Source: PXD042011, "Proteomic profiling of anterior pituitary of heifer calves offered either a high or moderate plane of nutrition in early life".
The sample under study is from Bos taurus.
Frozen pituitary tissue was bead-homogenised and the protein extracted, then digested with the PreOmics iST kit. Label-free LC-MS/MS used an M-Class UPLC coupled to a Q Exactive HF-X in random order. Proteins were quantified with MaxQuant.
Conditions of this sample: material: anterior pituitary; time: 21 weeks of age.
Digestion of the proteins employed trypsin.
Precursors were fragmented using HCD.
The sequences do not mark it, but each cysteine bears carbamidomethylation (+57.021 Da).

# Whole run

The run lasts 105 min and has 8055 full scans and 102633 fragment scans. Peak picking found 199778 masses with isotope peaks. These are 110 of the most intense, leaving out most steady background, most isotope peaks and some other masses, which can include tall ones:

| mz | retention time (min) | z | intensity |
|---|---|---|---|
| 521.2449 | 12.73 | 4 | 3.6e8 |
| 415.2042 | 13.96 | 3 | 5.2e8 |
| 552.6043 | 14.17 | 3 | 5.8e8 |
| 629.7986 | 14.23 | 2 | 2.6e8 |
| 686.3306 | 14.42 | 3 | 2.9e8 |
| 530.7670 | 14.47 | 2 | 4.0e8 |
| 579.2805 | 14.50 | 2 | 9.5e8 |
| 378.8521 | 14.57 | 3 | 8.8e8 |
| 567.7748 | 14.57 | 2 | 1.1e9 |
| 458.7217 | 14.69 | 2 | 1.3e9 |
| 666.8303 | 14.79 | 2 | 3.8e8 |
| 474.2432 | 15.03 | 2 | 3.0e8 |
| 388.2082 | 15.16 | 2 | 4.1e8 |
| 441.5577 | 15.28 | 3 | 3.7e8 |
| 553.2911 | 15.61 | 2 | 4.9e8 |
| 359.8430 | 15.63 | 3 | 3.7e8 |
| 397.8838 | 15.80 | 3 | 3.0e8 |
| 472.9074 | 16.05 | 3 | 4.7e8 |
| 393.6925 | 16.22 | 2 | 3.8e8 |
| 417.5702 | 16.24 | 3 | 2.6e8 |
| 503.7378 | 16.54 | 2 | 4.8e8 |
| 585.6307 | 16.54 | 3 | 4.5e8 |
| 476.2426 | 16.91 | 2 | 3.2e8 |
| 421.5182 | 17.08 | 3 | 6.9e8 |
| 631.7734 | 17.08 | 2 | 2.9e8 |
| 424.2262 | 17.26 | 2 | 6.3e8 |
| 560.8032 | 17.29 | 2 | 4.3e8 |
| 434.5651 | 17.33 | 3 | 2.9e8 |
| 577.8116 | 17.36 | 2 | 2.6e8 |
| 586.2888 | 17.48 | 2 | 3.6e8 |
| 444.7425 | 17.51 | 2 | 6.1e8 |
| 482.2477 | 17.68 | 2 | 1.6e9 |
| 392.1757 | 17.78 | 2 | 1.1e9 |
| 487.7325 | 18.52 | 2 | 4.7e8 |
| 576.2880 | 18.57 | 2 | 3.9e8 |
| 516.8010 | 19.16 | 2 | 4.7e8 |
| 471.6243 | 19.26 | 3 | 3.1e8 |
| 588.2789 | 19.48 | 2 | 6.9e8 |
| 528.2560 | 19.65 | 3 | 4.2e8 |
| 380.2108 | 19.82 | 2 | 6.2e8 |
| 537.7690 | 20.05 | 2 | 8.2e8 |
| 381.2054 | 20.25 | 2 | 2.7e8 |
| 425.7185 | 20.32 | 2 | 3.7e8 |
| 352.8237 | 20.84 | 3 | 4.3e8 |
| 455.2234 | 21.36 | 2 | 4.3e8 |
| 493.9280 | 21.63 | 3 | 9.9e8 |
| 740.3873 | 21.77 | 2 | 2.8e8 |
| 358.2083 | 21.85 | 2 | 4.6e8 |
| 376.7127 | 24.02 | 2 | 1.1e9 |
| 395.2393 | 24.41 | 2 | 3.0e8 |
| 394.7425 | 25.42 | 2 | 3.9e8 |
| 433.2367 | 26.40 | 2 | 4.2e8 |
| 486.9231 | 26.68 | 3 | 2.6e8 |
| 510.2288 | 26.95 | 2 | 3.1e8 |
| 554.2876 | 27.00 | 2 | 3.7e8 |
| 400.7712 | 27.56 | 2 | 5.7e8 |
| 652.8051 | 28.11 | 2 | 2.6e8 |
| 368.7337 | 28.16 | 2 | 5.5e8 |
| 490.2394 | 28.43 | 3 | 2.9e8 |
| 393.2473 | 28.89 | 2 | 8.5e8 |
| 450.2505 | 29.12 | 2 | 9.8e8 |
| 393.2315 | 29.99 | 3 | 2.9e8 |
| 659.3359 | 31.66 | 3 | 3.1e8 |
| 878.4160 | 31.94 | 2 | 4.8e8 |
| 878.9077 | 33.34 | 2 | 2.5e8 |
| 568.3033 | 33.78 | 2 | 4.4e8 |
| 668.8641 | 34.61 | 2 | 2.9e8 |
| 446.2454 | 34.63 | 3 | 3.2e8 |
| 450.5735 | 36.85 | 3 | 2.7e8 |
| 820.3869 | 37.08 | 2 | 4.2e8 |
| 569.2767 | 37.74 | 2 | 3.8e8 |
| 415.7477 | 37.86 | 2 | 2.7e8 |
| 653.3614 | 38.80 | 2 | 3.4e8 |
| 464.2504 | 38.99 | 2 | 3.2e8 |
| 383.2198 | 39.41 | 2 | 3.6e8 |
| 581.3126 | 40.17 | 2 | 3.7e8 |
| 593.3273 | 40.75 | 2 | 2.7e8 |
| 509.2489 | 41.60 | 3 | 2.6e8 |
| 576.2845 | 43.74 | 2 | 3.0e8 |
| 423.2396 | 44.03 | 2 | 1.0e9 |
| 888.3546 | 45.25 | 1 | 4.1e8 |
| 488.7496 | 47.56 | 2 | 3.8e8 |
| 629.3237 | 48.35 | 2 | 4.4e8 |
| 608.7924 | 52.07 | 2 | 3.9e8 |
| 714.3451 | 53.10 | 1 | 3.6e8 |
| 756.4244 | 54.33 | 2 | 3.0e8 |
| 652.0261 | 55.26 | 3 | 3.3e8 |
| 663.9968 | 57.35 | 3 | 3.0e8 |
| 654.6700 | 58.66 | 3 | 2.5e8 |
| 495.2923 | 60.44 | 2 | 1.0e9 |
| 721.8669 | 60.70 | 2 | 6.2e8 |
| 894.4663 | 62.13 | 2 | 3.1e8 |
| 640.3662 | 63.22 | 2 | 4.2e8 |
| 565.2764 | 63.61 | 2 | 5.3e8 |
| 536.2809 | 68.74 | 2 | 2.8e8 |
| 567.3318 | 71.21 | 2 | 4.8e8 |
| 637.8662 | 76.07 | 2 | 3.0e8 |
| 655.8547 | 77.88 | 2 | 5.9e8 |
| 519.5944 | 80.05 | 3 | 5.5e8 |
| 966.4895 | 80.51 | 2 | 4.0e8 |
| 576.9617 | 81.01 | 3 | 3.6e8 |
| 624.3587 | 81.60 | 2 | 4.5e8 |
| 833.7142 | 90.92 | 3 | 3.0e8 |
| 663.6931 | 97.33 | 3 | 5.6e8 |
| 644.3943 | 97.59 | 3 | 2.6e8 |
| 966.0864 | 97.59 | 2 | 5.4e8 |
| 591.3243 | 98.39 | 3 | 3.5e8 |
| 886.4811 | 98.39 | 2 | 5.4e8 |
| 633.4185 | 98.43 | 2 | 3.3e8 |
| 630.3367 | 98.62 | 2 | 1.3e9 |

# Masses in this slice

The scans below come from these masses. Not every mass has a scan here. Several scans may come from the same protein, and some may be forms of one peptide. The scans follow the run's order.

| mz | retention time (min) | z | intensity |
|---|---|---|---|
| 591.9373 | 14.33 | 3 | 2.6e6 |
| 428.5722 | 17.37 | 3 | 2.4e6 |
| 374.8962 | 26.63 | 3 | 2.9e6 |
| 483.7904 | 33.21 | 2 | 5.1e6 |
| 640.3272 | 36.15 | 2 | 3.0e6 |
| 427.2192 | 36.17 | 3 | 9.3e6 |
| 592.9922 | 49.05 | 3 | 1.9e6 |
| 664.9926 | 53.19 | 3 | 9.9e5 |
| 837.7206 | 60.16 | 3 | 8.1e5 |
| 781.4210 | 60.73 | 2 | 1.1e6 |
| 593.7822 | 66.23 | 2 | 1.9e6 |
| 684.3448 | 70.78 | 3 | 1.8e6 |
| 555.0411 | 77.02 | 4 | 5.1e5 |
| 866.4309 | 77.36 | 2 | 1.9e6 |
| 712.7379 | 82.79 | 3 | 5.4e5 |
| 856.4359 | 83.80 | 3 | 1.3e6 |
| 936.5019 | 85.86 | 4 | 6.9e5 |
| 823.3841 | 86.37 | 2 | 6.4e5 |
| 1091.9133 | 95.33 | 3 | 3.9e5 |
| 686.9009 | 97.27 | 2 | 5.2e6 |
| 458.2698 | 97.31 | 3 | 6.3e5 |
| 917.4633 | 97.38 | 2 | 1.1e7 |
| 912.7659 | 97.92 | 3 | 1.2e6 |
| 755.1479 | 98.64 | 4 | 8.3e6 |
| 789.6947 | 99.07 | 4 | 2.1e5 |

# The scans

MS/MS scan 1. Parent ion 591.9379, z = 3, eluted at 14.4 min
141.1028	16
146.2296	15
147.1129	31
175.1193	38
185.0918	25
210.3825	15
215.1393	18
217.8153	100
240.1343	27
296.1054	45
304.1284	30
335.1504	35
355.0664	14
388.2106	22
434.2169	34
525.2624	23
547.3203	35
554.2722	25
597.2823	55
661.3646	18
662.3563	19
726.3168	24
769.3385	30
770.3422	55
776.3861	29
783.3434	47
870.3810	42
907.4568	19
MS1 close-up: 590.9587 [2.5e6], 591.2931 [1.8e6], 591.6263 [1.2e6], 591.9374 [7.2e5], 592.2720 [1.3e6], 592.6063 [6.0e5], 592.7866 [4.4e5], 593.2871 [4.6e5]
Candidates:
  LHHVSQSDSGEYVCR: confident
Peak annotations:
ion	m/z
y1+	175.1193
y2+	335.1504
y3+	434.2169
y4+	597.2823
y5+	726.3168
y6+	783.3434
y7+	870.3810
b3+	388.2106

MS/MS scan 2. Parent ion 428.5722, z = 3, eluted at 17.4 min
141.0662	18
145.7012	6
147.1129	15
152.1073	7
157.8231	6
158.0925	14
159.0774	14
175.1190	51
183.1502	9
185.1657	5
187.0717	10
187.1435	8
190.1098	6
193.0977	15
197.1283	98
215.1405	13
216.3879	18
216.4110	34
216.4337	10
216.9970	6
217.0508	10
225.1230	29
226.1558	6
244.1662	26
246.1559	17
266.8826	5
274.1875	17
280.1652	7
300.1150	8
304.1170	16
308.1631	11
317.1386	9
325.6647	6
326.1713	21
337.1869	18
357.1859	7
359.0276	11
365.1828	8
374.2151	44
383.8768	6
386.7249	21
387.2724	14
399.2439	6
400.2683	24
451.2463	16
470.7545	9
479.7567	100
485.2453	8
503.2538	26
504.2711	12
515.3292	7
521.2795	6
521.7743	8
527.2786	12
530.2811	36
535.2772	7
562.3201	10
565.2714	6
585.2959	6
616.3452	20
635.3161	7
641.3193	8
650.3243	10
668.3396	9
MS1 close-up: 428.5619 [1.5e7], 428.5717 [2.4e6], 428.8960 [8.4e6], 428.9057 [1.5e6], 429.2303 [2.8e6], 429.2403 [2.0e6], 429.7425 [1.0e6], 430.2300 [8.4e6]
Candidates:
  CRPINQQIVR: probable
Peak annotations:
ion	m/z
y1+	175.1190
y2+	274.1875
y3+	387.2724
y4+	515.3292
b2+	317.1386
b4+	527.2786
b5+	641.3193
y1-NH3+	158.0925
b2-NH3+	300.1150

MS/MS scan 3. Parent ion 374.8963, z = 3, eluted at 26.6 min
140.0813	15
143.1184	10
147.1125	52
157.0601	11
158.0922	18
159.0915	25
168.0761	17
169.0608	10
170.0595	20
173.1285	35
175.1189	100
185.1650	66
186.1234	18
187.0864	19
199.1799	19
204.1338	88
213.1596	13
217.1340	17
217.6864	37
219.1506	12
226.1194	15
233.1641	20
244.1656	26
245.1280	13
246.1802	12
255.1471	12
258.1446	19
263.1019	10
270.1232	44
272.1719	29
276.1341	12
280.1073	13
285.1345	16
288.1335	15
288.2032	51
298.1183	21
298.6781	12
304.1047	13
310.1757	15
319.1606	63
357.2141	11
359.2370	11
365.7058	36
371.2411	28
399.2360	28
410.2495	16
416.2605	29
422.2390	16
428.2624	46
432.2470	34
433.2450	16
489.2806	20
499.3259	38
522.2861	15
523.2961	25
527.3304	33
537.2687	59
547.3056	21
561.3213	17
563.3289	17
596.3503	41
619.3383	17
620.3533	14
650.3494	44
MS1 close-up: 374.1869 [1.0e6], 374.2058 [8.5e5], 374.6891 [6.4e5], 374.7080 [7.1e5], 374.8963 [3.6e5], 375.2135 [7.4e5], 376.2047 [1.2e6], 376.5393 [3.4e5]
Candidates:
  RLGTVPQVPR: confident
Peak annotations:
ion	m/z
y1+	175.1189
y2+	272.1719
y3+	371.2411
y3++	186.1234
y5+	596.3503
y5++	298.6781
b4+	428.2624
b5+	527.3304
y1-NH3+	158.0922
y2-NH3+	255.1471
b4-H2O+	410.2495
internal-GTV	258.1446
internal-PQVP	422.2390

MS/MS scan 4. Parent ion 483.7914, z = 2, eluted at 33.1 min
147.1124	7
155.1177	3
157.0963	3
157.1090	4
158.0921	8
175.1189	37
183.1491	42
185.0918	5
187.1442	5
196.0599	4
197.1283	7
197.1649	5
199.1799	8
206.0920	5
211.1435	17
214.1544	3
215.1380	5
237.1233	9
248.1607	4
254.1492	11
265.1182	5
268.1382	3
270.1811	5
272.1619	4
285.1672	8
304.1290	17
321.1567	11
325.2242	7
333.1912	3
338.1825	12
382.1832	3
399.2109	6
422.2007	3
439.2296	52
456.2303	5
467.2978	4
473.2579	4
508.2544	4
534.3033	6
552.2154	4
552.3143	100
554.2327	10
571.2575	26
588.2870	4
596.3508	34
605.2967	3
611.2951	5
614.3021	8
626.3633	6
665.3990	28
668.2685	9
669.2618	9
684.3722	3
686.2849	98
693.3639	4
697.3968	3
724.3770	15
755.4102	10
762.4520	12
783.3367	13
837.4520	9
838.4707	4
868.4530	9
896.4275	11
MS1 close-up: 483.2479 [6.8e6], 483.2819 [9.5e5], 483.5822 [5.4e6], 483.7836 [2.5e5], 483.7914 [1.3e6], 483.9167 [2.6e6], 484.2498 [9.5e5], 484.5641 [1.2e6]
Candidates:
  LGTVPQVPR: possible
Peak annotations:
ion	m/z
y1+	175.1189
b3+	272.1619
b6+	596.3508
y1-H2O+	157.1090
y1-NH3+	158.0921
b3-H2O+	254.1492
Another precursor seems to contribute: RQNGDDPLLTYR, 3+, precursor 483.25. Ions: b2+ 285.1672, y2+ 338.1825, b3+ 399.2109, y3+ 439.2296, b4+ 456.2303, y4+ 552.3143, b5+ 571.2575, y5+ 665.3990, b6+ 686.2849, y6+ 762.4520, b7+ 783.3367, b8+ 896.4275

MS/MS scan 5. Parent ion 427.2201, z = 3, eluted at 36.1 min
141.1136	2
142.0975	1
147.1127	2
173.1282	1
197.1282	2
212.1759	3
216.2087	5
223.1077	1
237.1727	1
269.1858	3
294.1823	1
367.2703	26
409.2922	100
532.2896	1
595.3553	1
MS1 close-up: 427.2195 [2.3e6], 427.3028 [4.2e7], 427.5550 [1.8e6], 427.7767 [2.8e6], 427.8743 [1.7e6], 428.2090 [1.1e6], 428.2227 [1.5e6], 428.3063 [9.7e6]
Candidates:
  LRFDQPNDFK: probable
Peak annotations:
ion	m/z
y1+	147.1127
y2+	294.1823
b4+	532.2896

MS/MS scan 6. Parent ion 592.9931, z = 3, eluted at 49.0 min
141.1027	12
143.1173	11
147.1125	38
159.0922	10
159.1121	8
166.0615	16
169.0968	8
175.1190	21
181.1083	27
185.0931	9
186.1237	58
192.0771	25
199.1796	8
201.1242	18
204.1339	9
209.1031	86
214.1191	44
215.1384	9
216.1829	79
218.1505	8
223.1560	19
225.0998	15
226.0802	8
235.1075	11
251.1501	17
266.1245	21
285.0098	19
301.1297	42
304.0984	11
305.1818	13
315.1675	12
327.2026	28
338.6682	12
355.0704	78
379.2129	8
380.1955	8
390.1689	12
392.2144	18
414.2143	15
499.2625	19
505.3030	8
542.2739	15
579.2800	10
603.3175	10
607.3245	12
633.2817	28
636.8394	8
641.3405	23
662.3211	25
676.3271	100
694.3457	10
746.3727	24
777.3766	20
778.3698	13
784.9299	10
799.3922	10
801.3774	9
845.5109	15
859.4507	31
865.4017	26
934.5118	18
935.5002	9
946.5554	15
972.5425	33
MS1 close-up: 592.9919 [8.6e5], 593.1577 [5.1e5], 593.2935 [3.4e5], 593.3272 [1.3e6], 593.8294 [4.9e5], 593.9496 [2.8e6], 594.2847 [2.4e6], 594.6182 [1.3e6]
Candidates:
  AHGLLDSHTVLQISSAK: confident
Peak annotations:
ion	m/z
y1+	147.1125
y2+	218.1505
y3+	305.1818
y4+	392.2144
y5+	505.3030
y8+	845.5109
y9+	946.5554
y15++	784.9299
b2+	209.1031
b3+	266.1245
b4+	379.2129
b6+	607.3245
b7+	694.3457
b12++	636.8394
y2-NH3+	201.1242
a2+	181.1083

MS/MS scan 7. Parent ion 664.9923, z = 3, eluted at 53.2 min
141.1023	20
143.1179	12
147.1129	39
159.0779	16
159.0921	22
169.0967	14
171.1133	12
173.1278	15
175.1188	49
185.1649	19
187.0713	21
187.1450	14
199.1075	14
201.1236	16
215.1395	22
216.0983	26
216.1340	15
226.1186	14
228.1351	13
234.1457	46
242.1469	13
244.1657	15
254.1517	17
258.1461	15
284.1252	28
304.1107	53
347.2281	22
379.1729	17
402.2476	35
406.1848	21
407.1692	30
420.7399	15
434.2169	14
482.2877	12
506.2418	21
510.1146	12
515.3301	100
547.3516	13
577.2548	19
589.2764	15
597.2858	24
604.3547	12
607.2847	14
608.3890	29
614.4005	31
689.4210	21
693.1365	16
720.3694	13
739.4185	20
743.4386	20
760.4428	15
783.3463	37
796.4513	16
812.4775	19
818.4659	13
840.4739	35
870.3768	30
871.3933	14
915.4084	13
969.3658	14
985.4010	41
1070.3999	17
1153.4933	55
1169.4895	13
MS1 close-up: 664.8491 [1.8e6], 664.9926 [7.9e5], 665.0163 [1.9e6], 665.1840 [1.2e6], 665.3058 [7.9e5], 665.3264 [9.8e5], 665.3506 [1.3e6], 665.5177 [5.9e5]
Candidates:
  LRLPQMTPADSGEYVCR: confident
Peak annotations:
ion	m/z
y1+	175.1188
y3+	434.2169
y4+	597.2858
y6+	783.3463
y7+	870.3768
y8+	985.4010
y10+	1153.4933
y10++	577.2548
b5+	608.3890
b6+	739.4185
b7+	840.4739
b7++	420.7399
a7+	812.4775
internal-PAD	284.1252

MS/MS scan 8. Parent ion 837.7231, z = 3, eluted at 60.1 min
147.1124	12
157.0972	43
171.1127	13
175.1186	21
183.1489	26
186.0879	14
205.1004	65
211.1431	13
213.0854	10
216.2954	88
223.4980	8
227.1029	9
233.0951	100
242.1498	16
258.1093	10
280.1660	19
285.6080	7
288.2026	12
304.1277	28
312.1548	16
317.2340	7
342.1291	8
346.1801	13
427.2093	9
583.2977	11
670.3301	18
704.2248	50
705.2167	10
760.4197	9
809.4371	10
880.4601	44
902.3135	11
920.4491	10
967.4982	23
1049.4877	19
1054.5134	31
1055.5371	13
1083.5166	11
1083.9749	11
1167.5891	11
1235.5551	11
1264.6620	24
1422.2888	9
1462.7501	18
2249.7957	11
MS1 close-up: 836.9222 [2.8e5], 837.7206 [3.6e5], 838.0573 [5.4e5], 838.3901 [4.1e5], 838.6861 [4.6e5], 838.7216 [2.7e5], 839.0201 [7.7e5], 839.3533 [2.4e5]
Candidates:
  TMLPEDCSDPTPLSSPLSGVHDR: confident
Peak annotations:
ion	m/z
y1+	175.1186
y3+	427.2093
y5+	583.2977
y6+	670.3301
y8+	880.4601
y9+	967.4982
y10+	1054.5134
y11+	1167.5891
y12+	1264.6620
y14+	1462.7501
b2+	233.0951
b3+	346.1801
a2+	205.1004
internal-GV	157.0972
internal-LP-CO	183.1489
internal-LP	211.1431
internal-DP	213.0854
internal-PE	227.1029
internal-PED	342.1291

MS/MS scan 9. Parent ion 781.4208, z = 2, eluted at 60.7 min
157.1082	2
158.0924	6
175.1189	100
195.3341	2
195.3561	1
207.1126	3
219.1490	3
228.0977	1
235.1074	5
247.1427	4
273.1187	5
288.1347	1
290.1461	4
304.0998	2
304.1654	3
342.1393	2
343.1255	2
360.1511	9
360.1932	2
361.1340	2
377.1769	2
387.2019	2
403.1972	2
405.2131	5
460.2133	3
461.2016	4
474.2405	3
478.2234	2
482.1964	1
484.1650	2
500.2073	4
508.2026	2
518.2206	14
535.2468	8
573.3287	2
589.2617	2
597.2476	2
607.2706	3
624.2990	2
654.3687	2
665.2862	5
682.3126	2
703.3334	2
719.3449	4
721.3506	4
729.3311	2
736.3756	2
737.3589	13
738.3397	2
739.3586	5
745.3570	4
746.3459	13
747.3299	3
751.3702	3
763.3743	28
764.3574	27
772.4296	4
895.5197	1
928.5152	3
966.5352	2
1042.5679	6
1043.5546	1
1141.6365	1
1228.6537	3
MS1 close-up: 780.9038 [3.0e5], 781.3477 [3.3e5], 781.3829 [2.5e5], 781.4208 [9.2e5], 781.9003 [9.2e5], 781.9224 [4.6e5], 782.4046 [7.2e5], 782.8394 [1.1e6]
Candidates:
  AYVSVNGVAQGVLER: confident
Peak annotations:
ion	m/z
y1+	175.1189
y2+	304.1654
y5+	573.3287
y7+	772.4296
y9+	928.5152
y10+	1042.5679
y11+	1141.6365
y12+	1228.6537
b2+	235.1074
y1-H2O+	157.1082
y1-NH3+	158.0924
b4-H2O+	403.1972
a2+	207.1126

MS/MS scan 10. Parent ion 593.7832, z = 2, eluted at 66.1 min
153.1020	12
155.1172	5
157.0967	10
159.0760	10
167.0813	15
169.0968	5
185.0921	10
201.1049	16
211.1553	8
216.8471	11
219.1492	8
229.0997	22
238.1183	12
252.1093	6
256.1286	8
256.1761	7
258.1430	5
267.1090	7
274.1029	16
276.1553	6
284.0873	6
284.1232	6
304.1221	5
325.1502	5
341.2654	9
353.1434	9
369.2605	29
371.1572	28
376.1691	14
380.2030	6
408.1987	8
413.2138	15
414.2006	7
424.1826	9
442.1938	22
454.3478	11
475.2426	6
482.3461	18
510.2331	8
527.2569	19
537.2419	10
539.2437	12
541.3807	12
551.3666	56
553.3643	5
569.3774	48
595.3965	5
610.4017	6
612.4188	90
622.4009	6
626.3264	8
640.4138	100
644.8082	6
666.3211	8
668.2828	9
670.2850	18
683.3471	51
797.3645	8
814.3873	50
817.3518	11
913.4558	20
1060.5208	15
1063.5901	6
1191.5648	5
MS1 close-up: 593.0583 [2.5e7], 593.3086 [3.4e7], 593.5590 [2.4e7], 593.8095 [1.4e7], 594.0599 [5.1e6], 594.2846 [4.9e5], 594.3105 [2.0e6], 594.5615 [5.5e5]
Candidates:
  ASDAPAPEAETK: probable
Peak annotations:
ion	m/z
y9+	913.4558
b2+	159.0760
b3+	274.1029
b5+	442.1938
b5-H2O+	424.1826
a5+	414.2006

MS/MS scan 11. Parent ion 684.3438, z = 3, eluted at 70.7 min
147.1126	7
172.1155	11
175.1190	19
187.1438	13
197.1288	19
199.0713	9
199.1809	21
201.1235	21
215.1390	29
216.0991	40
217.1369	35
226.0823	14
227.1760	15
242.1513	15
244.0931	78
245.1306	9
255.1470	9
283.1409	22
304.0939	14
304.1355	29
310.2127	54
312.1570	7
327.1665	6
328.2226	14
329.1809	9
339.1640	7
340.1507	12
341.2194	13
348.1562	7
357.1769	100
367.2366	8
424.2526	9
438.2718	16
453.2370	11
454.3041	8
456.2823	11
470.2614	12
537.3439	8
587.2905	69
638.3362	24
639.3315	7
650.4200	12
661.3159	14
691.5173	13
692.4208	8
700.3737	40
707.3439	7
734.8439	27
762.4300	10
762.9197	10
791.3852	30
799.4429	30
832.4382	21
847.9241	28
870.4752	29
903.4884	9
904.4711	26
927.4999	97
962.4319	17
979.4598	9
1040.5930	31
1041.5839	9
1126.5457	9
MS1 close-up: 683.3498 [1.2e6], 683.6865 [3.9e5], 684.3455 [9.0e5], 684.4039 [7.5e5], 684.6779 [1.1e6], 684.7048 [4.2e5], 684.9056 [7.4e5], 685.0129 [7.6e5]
Candidates:
  NELLLFEAAAPEDSGRYR: probable
Peak annotations:
ion	m/z
y1+	175.1190
y5+	638.3362
y8+	979.4598
y12++	661.3159
y13++	734.8439
y14++	791.3852
y15++	847.9241
y16++	904.4711
b2+	244.0931
b3+	357.1769
b4+	470.2614
y8-NH3+	962.4319
b2-H2O+	226.0823
b3-H2O+	339.1640
b3-NH3+	340.1507
b4-NH3+	453.2370
a2+	216.0991
a3+	329.1809
internal-FEA	348.1562
Another precursor seems to contribute: ITIIGAVLPSGGNR, 2+, precursor 684.40. Ions: b2+ 215.1390, b3+ 328.2226, y6+ 587.2905, y7+ 700.3737, y8+ 799.4429, y9+ 870.4752, y10+ 927.4999

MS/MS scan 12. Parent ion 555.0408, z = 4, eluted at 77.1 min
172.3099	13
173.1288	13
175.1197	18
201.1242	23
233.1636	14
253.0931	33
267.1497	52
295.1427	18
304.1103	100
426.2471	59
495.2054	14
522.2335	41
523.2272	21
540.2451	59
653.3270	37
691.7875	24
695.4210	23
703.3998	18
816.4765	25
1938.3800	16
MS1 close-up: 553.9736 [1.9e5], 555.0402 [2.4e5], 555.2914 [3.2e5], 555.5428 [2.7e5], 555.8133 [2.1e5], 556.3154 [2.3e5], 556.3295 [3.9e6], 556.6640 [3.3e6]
Candidates:
  DHSSLLQGTLADHFGVLPGPR: probable
Peak annotations:
ion	m/z
y1+	175.1197
y4+	426.2471
y7+	695.4210
b2+	253.0931
b5+	540.2451
b6+	653.3270
b5-H2O+	522.2335
internal-SL-CO	173.1288
internal-SL	201.1242

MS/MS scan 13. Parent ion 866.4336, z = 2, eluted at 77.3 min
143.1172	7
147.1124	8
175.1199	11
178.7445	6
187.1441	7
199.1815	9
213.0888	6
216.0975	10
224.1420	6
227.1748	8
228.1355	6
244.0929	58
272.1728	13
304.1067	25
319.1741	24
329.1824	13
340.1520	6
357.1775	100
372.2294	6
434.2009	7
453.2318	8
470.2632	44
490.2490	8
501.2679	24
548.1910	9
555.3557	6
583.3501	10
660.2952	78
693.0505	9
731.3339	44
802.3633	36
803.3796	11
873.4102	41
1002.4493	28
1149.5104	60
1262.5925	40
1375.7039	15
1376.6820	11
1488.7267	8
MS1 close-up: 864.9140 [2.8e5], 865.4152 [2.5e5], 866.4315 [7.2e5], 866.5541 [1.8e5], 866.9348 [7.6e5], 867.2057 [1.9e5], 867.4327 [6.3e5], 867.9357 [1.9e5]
Against scan 11, this peptide measures about 319.16 Da lighter. Recurring here: scan 11's b2+, b3+, b4+ and y1+. Moved by the same mass: scan 11's y5+ to 319.1741 (y3+ here), y8+ to 660.2952 (y6+ here).
Candidates:
  NELLLFEAAAPEDSGR: confident
Peak annotations:
ion	m/z
y1+	175.1199
y3+	319.1741
y4+	434.2009
y6+	660.2952
y7+	731.3339
y8+	802.3633
y9+	873.4102
y10+	1002.4493
y11+	1149.5104
y12+	1262.5925
y13+	1375.7039
b2+	244.0929
b3+	357.1775
b4+	470.2632
b5+	583.3501
b3-NH3+	340.1520
b4-NH3+	453.2318
a2+	216.0975
a3+	329.1824
a5+	555.3557
internal-LL-CO	199.1815
internal-LL	227.1748

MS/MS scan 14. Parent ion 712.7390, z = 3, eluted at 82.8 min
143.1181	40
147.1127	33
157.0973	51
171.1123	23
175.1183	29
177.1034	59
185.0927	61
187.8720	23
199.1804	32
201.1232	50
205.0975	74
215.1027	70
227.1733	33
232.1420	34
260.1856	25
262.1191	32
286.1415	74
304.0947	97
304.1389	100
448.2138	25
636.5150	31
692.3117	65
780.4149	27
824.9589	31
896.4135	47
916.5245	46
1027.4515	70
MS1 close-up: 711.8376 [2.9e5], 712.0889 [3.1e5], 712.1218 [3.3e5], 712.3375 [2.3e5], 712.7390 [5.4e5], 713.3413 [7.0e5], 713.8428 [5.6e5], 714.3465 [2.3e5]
Candidates: unknown

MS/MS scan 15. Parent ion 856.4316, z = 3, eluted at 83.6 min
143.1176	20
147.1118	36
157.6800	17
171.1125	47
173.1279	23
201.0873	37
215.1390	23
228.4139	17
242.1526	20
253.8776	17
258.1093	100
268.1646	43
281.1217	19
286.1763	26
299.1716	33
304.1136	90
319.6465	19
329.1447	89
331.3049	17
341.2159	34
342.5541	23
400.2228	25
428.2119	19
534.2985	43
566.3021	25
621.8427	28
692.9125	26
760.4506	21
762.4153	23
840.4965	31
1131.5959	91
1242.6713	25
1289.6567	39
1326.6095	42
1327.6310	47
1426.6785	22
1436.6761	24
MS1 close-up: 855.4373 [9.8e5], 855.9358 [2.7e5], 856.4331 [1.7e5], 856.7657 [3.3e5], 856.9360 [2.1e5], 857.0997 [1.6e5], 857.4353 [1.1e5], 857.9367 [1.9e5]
Candidates:
  AGEAVQLQCLAHGTPPLTFQWSR: possible
Peak annotations:
ion	m/z
y9+	1131.5959
y9++	566.3021
y11+	1289.6567
b3+	258.1093
b4+	329.1447
b5+	428.2119
b14+	1436.6761
internal-AVQ	299.1716
internal-VQL	341.2159

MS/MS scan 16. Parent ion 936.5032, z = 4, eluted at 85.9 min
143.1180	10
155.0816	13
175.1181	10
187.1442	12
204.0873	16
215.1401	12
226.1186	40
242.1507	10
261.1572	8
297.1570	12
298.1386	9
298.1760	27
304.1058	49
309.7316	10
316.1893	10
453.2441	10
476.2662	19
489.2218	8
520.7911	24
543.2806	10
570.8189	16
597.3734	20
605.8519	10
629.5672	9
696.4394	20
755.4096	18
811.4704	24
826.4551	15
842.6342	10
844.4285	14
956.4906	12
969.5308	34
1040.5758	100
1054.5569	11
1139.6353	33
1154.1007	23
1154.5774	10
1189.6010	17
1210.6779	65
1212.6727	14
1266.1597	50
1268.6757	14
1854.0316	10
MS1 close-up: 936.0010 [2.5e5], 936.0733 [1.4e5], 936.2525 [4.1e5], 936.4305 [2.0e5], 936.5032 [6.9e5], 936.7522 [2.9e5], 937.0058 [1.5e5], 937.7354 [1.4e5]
Candidates:
  RVEVIVDTGAVAPGAPQVQVEEVELTVEAGHTATLR selected as M+2: probable
Peak annotations:
ion	m/z
y1+	175.1181
y7+	755.4096
y8+	826.4551
y10+	1054.5569
y12+	1268.6757
y24++	1266.1597
y24+++	844.4285
b5+	597.3734
b6+	696.4394
b7+	811.4704
b9+	969.5308
b10+	1040.5758
b10++	520.7911
b11+	1139.6353
b12+	1210.6779
b12++	605.8519
b9-H2O++	476.2662
internal-PG	155.0816
internal-LT-CO	187.1442
internal-LT	215.1401
internal-PQ	226.1186
internal-AVA	242.1507
internal-APQ	297.1570
internal-PQVQ	453.2441

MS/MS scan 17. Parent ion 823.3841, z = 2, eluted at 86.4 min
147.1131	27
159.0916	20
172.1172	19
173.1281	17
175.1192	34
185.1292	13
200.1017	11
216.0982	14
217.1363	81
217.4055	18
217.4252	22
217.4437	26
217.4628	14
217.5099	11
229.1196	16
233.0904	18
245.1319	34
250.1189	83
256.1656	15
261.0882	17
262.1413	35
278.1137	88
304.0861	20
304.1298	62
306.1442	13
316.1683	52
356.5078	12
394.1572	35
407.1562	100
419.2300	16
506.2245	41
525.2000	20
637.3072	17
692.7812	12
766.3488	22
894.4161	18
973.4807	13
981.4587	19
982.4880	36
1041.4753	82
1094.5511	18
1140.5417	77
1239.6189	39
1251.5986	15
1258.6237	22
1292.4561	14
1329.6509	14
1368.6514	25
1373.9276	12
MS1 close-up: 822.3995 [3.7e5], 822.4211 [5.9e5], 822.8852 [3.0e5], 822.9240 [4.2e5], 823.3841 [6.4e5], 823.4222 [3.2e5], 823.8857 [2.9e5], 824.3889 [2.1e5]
Candidates:
  NYEVVFQEEFWR: confident
Peak annotations:
ion	m/z
y1+	175.1192
y4+	637.3072
y5+	766.3488
y6+	894.4161
y7+	1041.4753
y8+	1140.5417
y9+	1239.6189
y10+	1368.6514
b2+	278.1137
b3+	407.1562
b4+	506.2245
b2-NH3+	261.0882
a2+	250.1189
internal-EV	229.1196
Imm-W	159.0916

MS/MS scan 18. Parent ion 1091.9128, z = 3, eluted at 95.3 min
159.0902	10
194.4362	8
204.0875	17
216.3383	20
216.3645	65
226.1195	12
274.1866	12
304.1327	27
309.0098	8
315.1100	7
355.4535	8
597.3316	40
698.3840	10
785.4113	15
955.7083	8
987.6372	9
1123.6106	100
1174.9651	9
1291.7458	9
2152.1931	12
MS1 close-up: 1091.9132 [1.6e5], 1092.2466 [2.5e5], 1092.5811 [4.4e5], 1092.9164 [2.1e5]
Candidates:
  CTATNAAGTTQSHVLLLVQALPQISTPPEVR: possible
Peak annotations:
ion	m/z
y2+	274.1866
y5+	597.3316
y6+	698.3840
y7+	785.4113
y10+	1123.6106
b3-H2O+	315.1100
internal-PQ	226.1195

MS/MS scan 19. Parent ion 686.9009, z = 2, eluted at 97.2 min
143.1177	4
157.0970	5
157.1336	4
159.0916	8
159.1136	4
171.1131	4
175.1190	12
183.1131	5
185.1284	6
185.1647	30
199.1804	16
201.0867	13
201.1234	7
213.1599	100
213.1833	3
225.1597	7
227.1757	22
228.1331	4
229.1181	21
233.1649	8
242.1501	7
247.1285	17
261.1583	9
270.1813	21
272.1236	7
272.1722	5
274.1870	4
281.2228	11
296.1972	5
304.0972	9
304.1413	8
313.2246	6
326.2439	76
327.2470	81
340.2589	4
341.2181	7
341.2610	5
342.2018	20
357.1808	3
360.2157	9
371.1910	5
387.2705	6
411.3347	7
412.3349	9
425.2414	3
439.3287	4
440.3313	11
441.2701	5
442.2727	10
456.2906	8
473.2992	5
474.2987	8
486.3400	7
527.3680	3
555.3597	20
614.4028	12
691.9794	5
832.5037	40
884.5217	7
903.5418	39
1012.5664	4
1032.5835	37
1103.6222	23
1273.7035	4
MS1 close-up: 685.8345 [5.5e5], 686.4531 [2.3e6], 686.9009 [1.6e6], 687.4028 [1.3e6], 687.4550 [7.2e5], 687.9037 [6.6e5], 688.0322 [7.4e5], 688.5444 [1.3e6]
Candidates:
  VGLAEAFAQVLVR: confident
Peak annotations:
ion	m/z
y1+	175.1190
y2+	274.1870
y3+	387.2705
y4+	486.3400
y5+	614.4028
y7+	832.5037
y8+	903.5418
y9+	1032.5835
y10+	1103.6222
b2+	157.0970
b3+	270.1813
b4+	341.2181
a4+	313.2246
internal-GLA	242.1501
internal-AEA	272.1236
internal-GLAE	371.1910

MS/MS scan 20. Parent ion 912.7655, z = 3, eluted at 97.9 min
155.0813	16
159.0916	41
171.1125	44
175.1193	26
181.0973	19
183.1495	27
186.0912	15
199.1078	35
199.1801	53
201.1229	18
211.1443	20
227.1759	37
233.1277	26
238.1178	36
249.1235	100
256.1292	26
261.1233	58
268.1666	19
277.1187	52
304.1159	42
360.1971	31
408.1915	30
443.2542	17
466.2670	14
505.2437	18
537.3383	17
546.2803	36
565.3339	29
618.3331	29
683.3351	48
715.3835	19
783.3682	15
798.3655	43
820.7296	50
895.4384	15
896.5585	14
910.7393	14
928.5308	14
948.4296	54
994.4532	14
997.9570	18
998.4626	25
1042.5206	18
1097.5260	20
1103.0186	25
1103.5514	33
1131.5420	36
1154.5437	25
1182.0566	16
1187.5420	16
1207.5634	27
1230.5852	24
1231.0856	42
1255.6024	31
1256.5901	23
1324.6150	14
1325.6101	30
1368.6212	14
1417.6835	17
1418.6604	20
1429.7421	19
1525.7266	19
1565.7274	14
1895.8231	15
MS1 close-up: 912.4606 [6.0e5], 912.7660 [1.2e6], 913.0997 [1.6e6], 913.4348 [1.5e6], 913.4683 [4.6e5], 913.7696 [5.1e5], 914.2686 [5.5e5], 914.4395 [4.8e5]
Candidates:
  FEPTGPLVNSEFYTGWLDHWGQR: confident
Peak annotations:
ion	m/z
y1+	175.1193
y3+	360.1971
y4+	546.2803
y5+	683.3351
y6+	798.3655
y8+	1097.5260
y9+	1154.5437
y10+	1255.6024
y11+	1418.6604
y12+	1565.7274
y12++	783.3682
y15+	1895.8231
y15++	948.4296
y16++	997.9570
y18++	1103.0186
y19++	1131.5420
y20++	1182.0566
y21++	1230.5852
y21+++	820.7296
b2+	277.1187
b10+	1042.5206
a2+	249.1235
internal-GP	155.0813
internal-PT-CO	171.1125
internal-PT-H2O	181.0973
internal-PL-CO	183.1495
internal-PT	199.1078
internal-PL	211.1443
internal-PTG-H2O	238.1178
internal-PTG	256.1292
internal-GPL	268.1666
internal-PTGPL	466.2670
internal-PTGPLV	565.3339
Imm-W	159.0916
y16++ isotope	998.4626
y21++ isotope	1231.0856

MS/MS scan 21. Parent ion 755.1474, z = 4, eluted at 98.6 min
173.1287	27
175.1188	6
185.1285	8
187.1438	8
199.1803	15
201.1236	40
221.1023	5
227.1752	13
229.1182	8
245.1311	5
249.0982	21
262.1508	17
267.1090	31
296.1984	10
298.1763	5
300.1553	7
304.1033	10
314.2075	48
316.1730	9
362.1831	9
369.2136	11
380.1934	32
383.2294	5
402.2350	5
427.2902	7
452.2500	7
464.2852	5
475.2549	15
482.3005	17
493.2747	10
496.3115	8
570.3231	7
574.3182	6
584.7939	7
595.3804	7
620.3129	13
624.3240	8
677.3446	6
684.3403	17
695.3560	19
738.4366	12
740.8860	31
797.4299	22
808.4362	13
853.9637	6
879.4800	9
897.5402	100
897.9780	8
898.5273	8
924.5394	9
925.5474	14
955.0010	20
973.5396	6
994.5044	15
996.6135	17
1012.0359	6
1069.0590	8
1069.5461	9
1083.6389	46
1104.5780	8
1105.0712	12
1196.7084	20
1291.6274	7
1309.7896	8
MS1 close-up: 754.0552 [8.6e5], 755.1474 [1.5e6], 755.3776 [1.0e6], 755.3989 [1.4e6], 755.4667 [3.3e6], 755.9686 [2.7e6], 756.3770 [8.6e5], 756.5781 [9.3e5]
Candidates:
  EHLLMALADIDSLLIQASHTQRPAESR selected as M+2: confident
Peak annotations:
ion	m/z
y1+	175.1188
y2+	262.1508
y10++	584.7939
y11++	620.3129
y12++	684.3403
y13++	740.8860
y14++	797.4299
y15++	853.9637
y17++	955.0010
y19++	1069.0590
y20++	1104.5780
b2+	267.1090
b3+	380.1934
b4+	493.2747
b5+	624.3240
b6+	695.3560
b7+	808.4362
b8+	879.4800
b9+	994.5044
b2-H2O+	249.0982
b3-H2O+	362.1831
b6-H2O+	677.3446
b12-H2O+	1291.6274
internal-SLL-H2O	296.1984
internal-LAD	300.1553
internal-SLL	314.2075
internal-SLLI	427.2902
y20++ isotope	1105.0712

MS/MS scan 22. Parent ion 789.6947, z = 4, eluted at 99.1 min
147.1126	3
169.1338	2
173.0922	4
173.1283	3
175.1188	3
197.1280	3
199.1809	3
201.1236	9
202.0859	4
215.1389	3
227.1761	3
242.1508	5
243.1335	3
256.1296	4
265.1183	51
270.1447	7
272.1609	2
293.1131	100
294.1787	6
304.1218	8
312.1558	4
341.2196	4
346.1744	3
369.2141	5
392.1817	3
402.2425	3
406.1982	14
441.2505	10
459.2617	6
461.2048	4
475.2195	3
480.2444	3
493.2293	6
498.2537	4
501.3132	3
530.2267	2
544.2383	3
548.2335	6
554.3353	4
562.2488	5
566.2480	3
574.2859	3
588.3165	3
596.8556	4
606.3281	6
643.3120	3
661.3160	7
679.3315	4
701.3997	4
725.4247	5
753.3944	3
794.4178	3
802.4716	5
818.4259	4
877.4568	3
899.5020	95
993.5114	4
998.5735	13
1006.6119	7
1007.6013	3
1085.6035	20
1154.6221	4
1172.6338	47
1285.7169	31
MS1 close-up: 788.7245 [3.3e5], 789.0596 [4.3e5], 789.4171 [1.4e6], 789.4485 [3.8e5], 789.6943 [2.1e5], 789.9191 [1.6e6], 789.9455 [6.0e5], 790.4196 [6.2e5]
Candidates:
  VVGGSVPLESSVLVSIEPVDSVPALGVTPPVR: possible
Peak annotations:
ion	m/z
y1+	175.1188
y7+	725.4247
y10+	1006.6119
y12++	596.8556
Another precursor seems to contribute: YEISSVPTFLFFK, 2+, precursor 789.42. Ions: y1+ 147.1126, b2+ 293.1131, y2+ 294.1787, b3+ 406.1982, y3+ 441.2505, b4+ 493.2293, y4+ 554.3353, b6+ 679.3315, y5+ 701.3997, y7+ 899.5020, y8+ 998.5735, y9+ 1085.6035, y10+ 1172.6338, y11+ 1285.7169

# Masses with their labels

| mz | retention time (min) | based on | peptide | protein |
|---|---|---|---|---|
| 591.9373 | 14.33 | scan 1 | LHHVSQSDSGEYVCR | HSPG2 |
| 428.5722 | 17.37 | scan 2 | CRPINQQIVR | HSPG2 |
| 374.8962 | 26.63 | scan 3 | RLGTVPQVPR | HSPG2 |
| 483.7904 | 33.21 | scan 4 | LGTVPQVPR (only a guess) | HSPG2, if the peptide is right |
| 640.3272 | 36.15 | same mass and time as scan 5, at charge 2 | LRFDQPNDFK | HSPG2 |
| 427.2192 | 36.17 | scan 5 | LRFDQPNDFK | HSPG2 |
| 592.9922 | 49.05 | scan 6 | AHGLLDSHTVLQISSAK | HSPG2 |
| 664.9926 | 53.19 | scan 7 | LRLPQMTPADSGEYVCR | HSPG2 |
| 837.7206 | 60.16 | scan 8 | TMLPEDCSDPTPLSSPLSGVHDR | GLB1 |
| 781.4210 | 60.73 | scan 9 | AYVSVNGVAQGVLER | a variant or close relative of GLB1 |
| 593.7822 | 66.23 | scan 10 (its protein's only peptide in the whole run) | ASDAPAPEAETK | TMEM218 (rests on one peptide) |
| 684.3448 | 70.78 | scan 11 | NELLLFEAAAPEDSGRYR | HSPG2 |
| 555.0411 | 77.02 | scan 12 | DHSSLLQGTLADHFGVLPGPR | RPRD2 |
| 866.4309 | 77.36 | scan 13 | NELLLFEAAAPEDSGR | HSPG2 |
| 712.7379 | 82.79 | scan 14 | no label | - |
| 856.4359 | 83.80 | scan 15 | AGEAVQLQCLAHGTPPLTFQWSR (uncertain) | HSPG2, if the peptide is right |
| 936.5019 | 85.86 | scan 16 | RVEVIVDTGAVAPGAPQVQVEEVELTVEAGHTATLR selected as M+2 | HSPG2 |
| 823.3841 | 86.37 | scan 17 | NYEVVFQEEFWR | HSPG2 |
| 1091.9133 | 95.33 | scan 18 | CTATNAAGTTQSHVLLLVQALPQISTPPEVR (uncertain) | HSPG2, if the peptide is right |
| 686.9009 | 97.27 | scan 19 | VGLAEAFAQVLVR | HSPG2 |
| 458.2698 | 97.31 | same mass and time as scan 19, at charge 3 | VGLAEAFAQVLVR | HSPG2 |
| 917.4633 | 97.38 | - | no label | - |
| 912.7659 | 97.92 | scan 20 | FEPTGPLVNSEFYTGWLDHWGQR | GLB1 |
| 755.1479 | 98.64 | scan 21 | EHLLMALADIDSLLIQASHTQRPAESR selected as M+2 | HSPG2 |
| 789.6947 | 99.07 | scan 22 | VVGGSVPLESSVLVSIEPVDSVPALGVTPPVR (only a guess) | HSPG2, if the peptide is right |

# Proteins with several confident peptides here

- Scans 1, 2, 3, 5, 6, 7, 11, 13, 16, 17, 19 and 21: 12 peptides of Basement membrane-specific heparan sulfate proteoglycan core protein (HSPG2, A0AAA9TDR0). These scans cover residues 189-198, 543-552, 870-879, 1076-1102, 1460-1471, 2499-2515, 2989-3003, 3170-3186, 3207-3242, 3357-3374 and 3381-3393 of its 4401 residues. Scans 4, 15, 18 and 22 may belong here too.
- Scans 8, 9 and 20: 3 peptides of Beta-galactosidase (GLB1, Q58D55) or of its close relatives.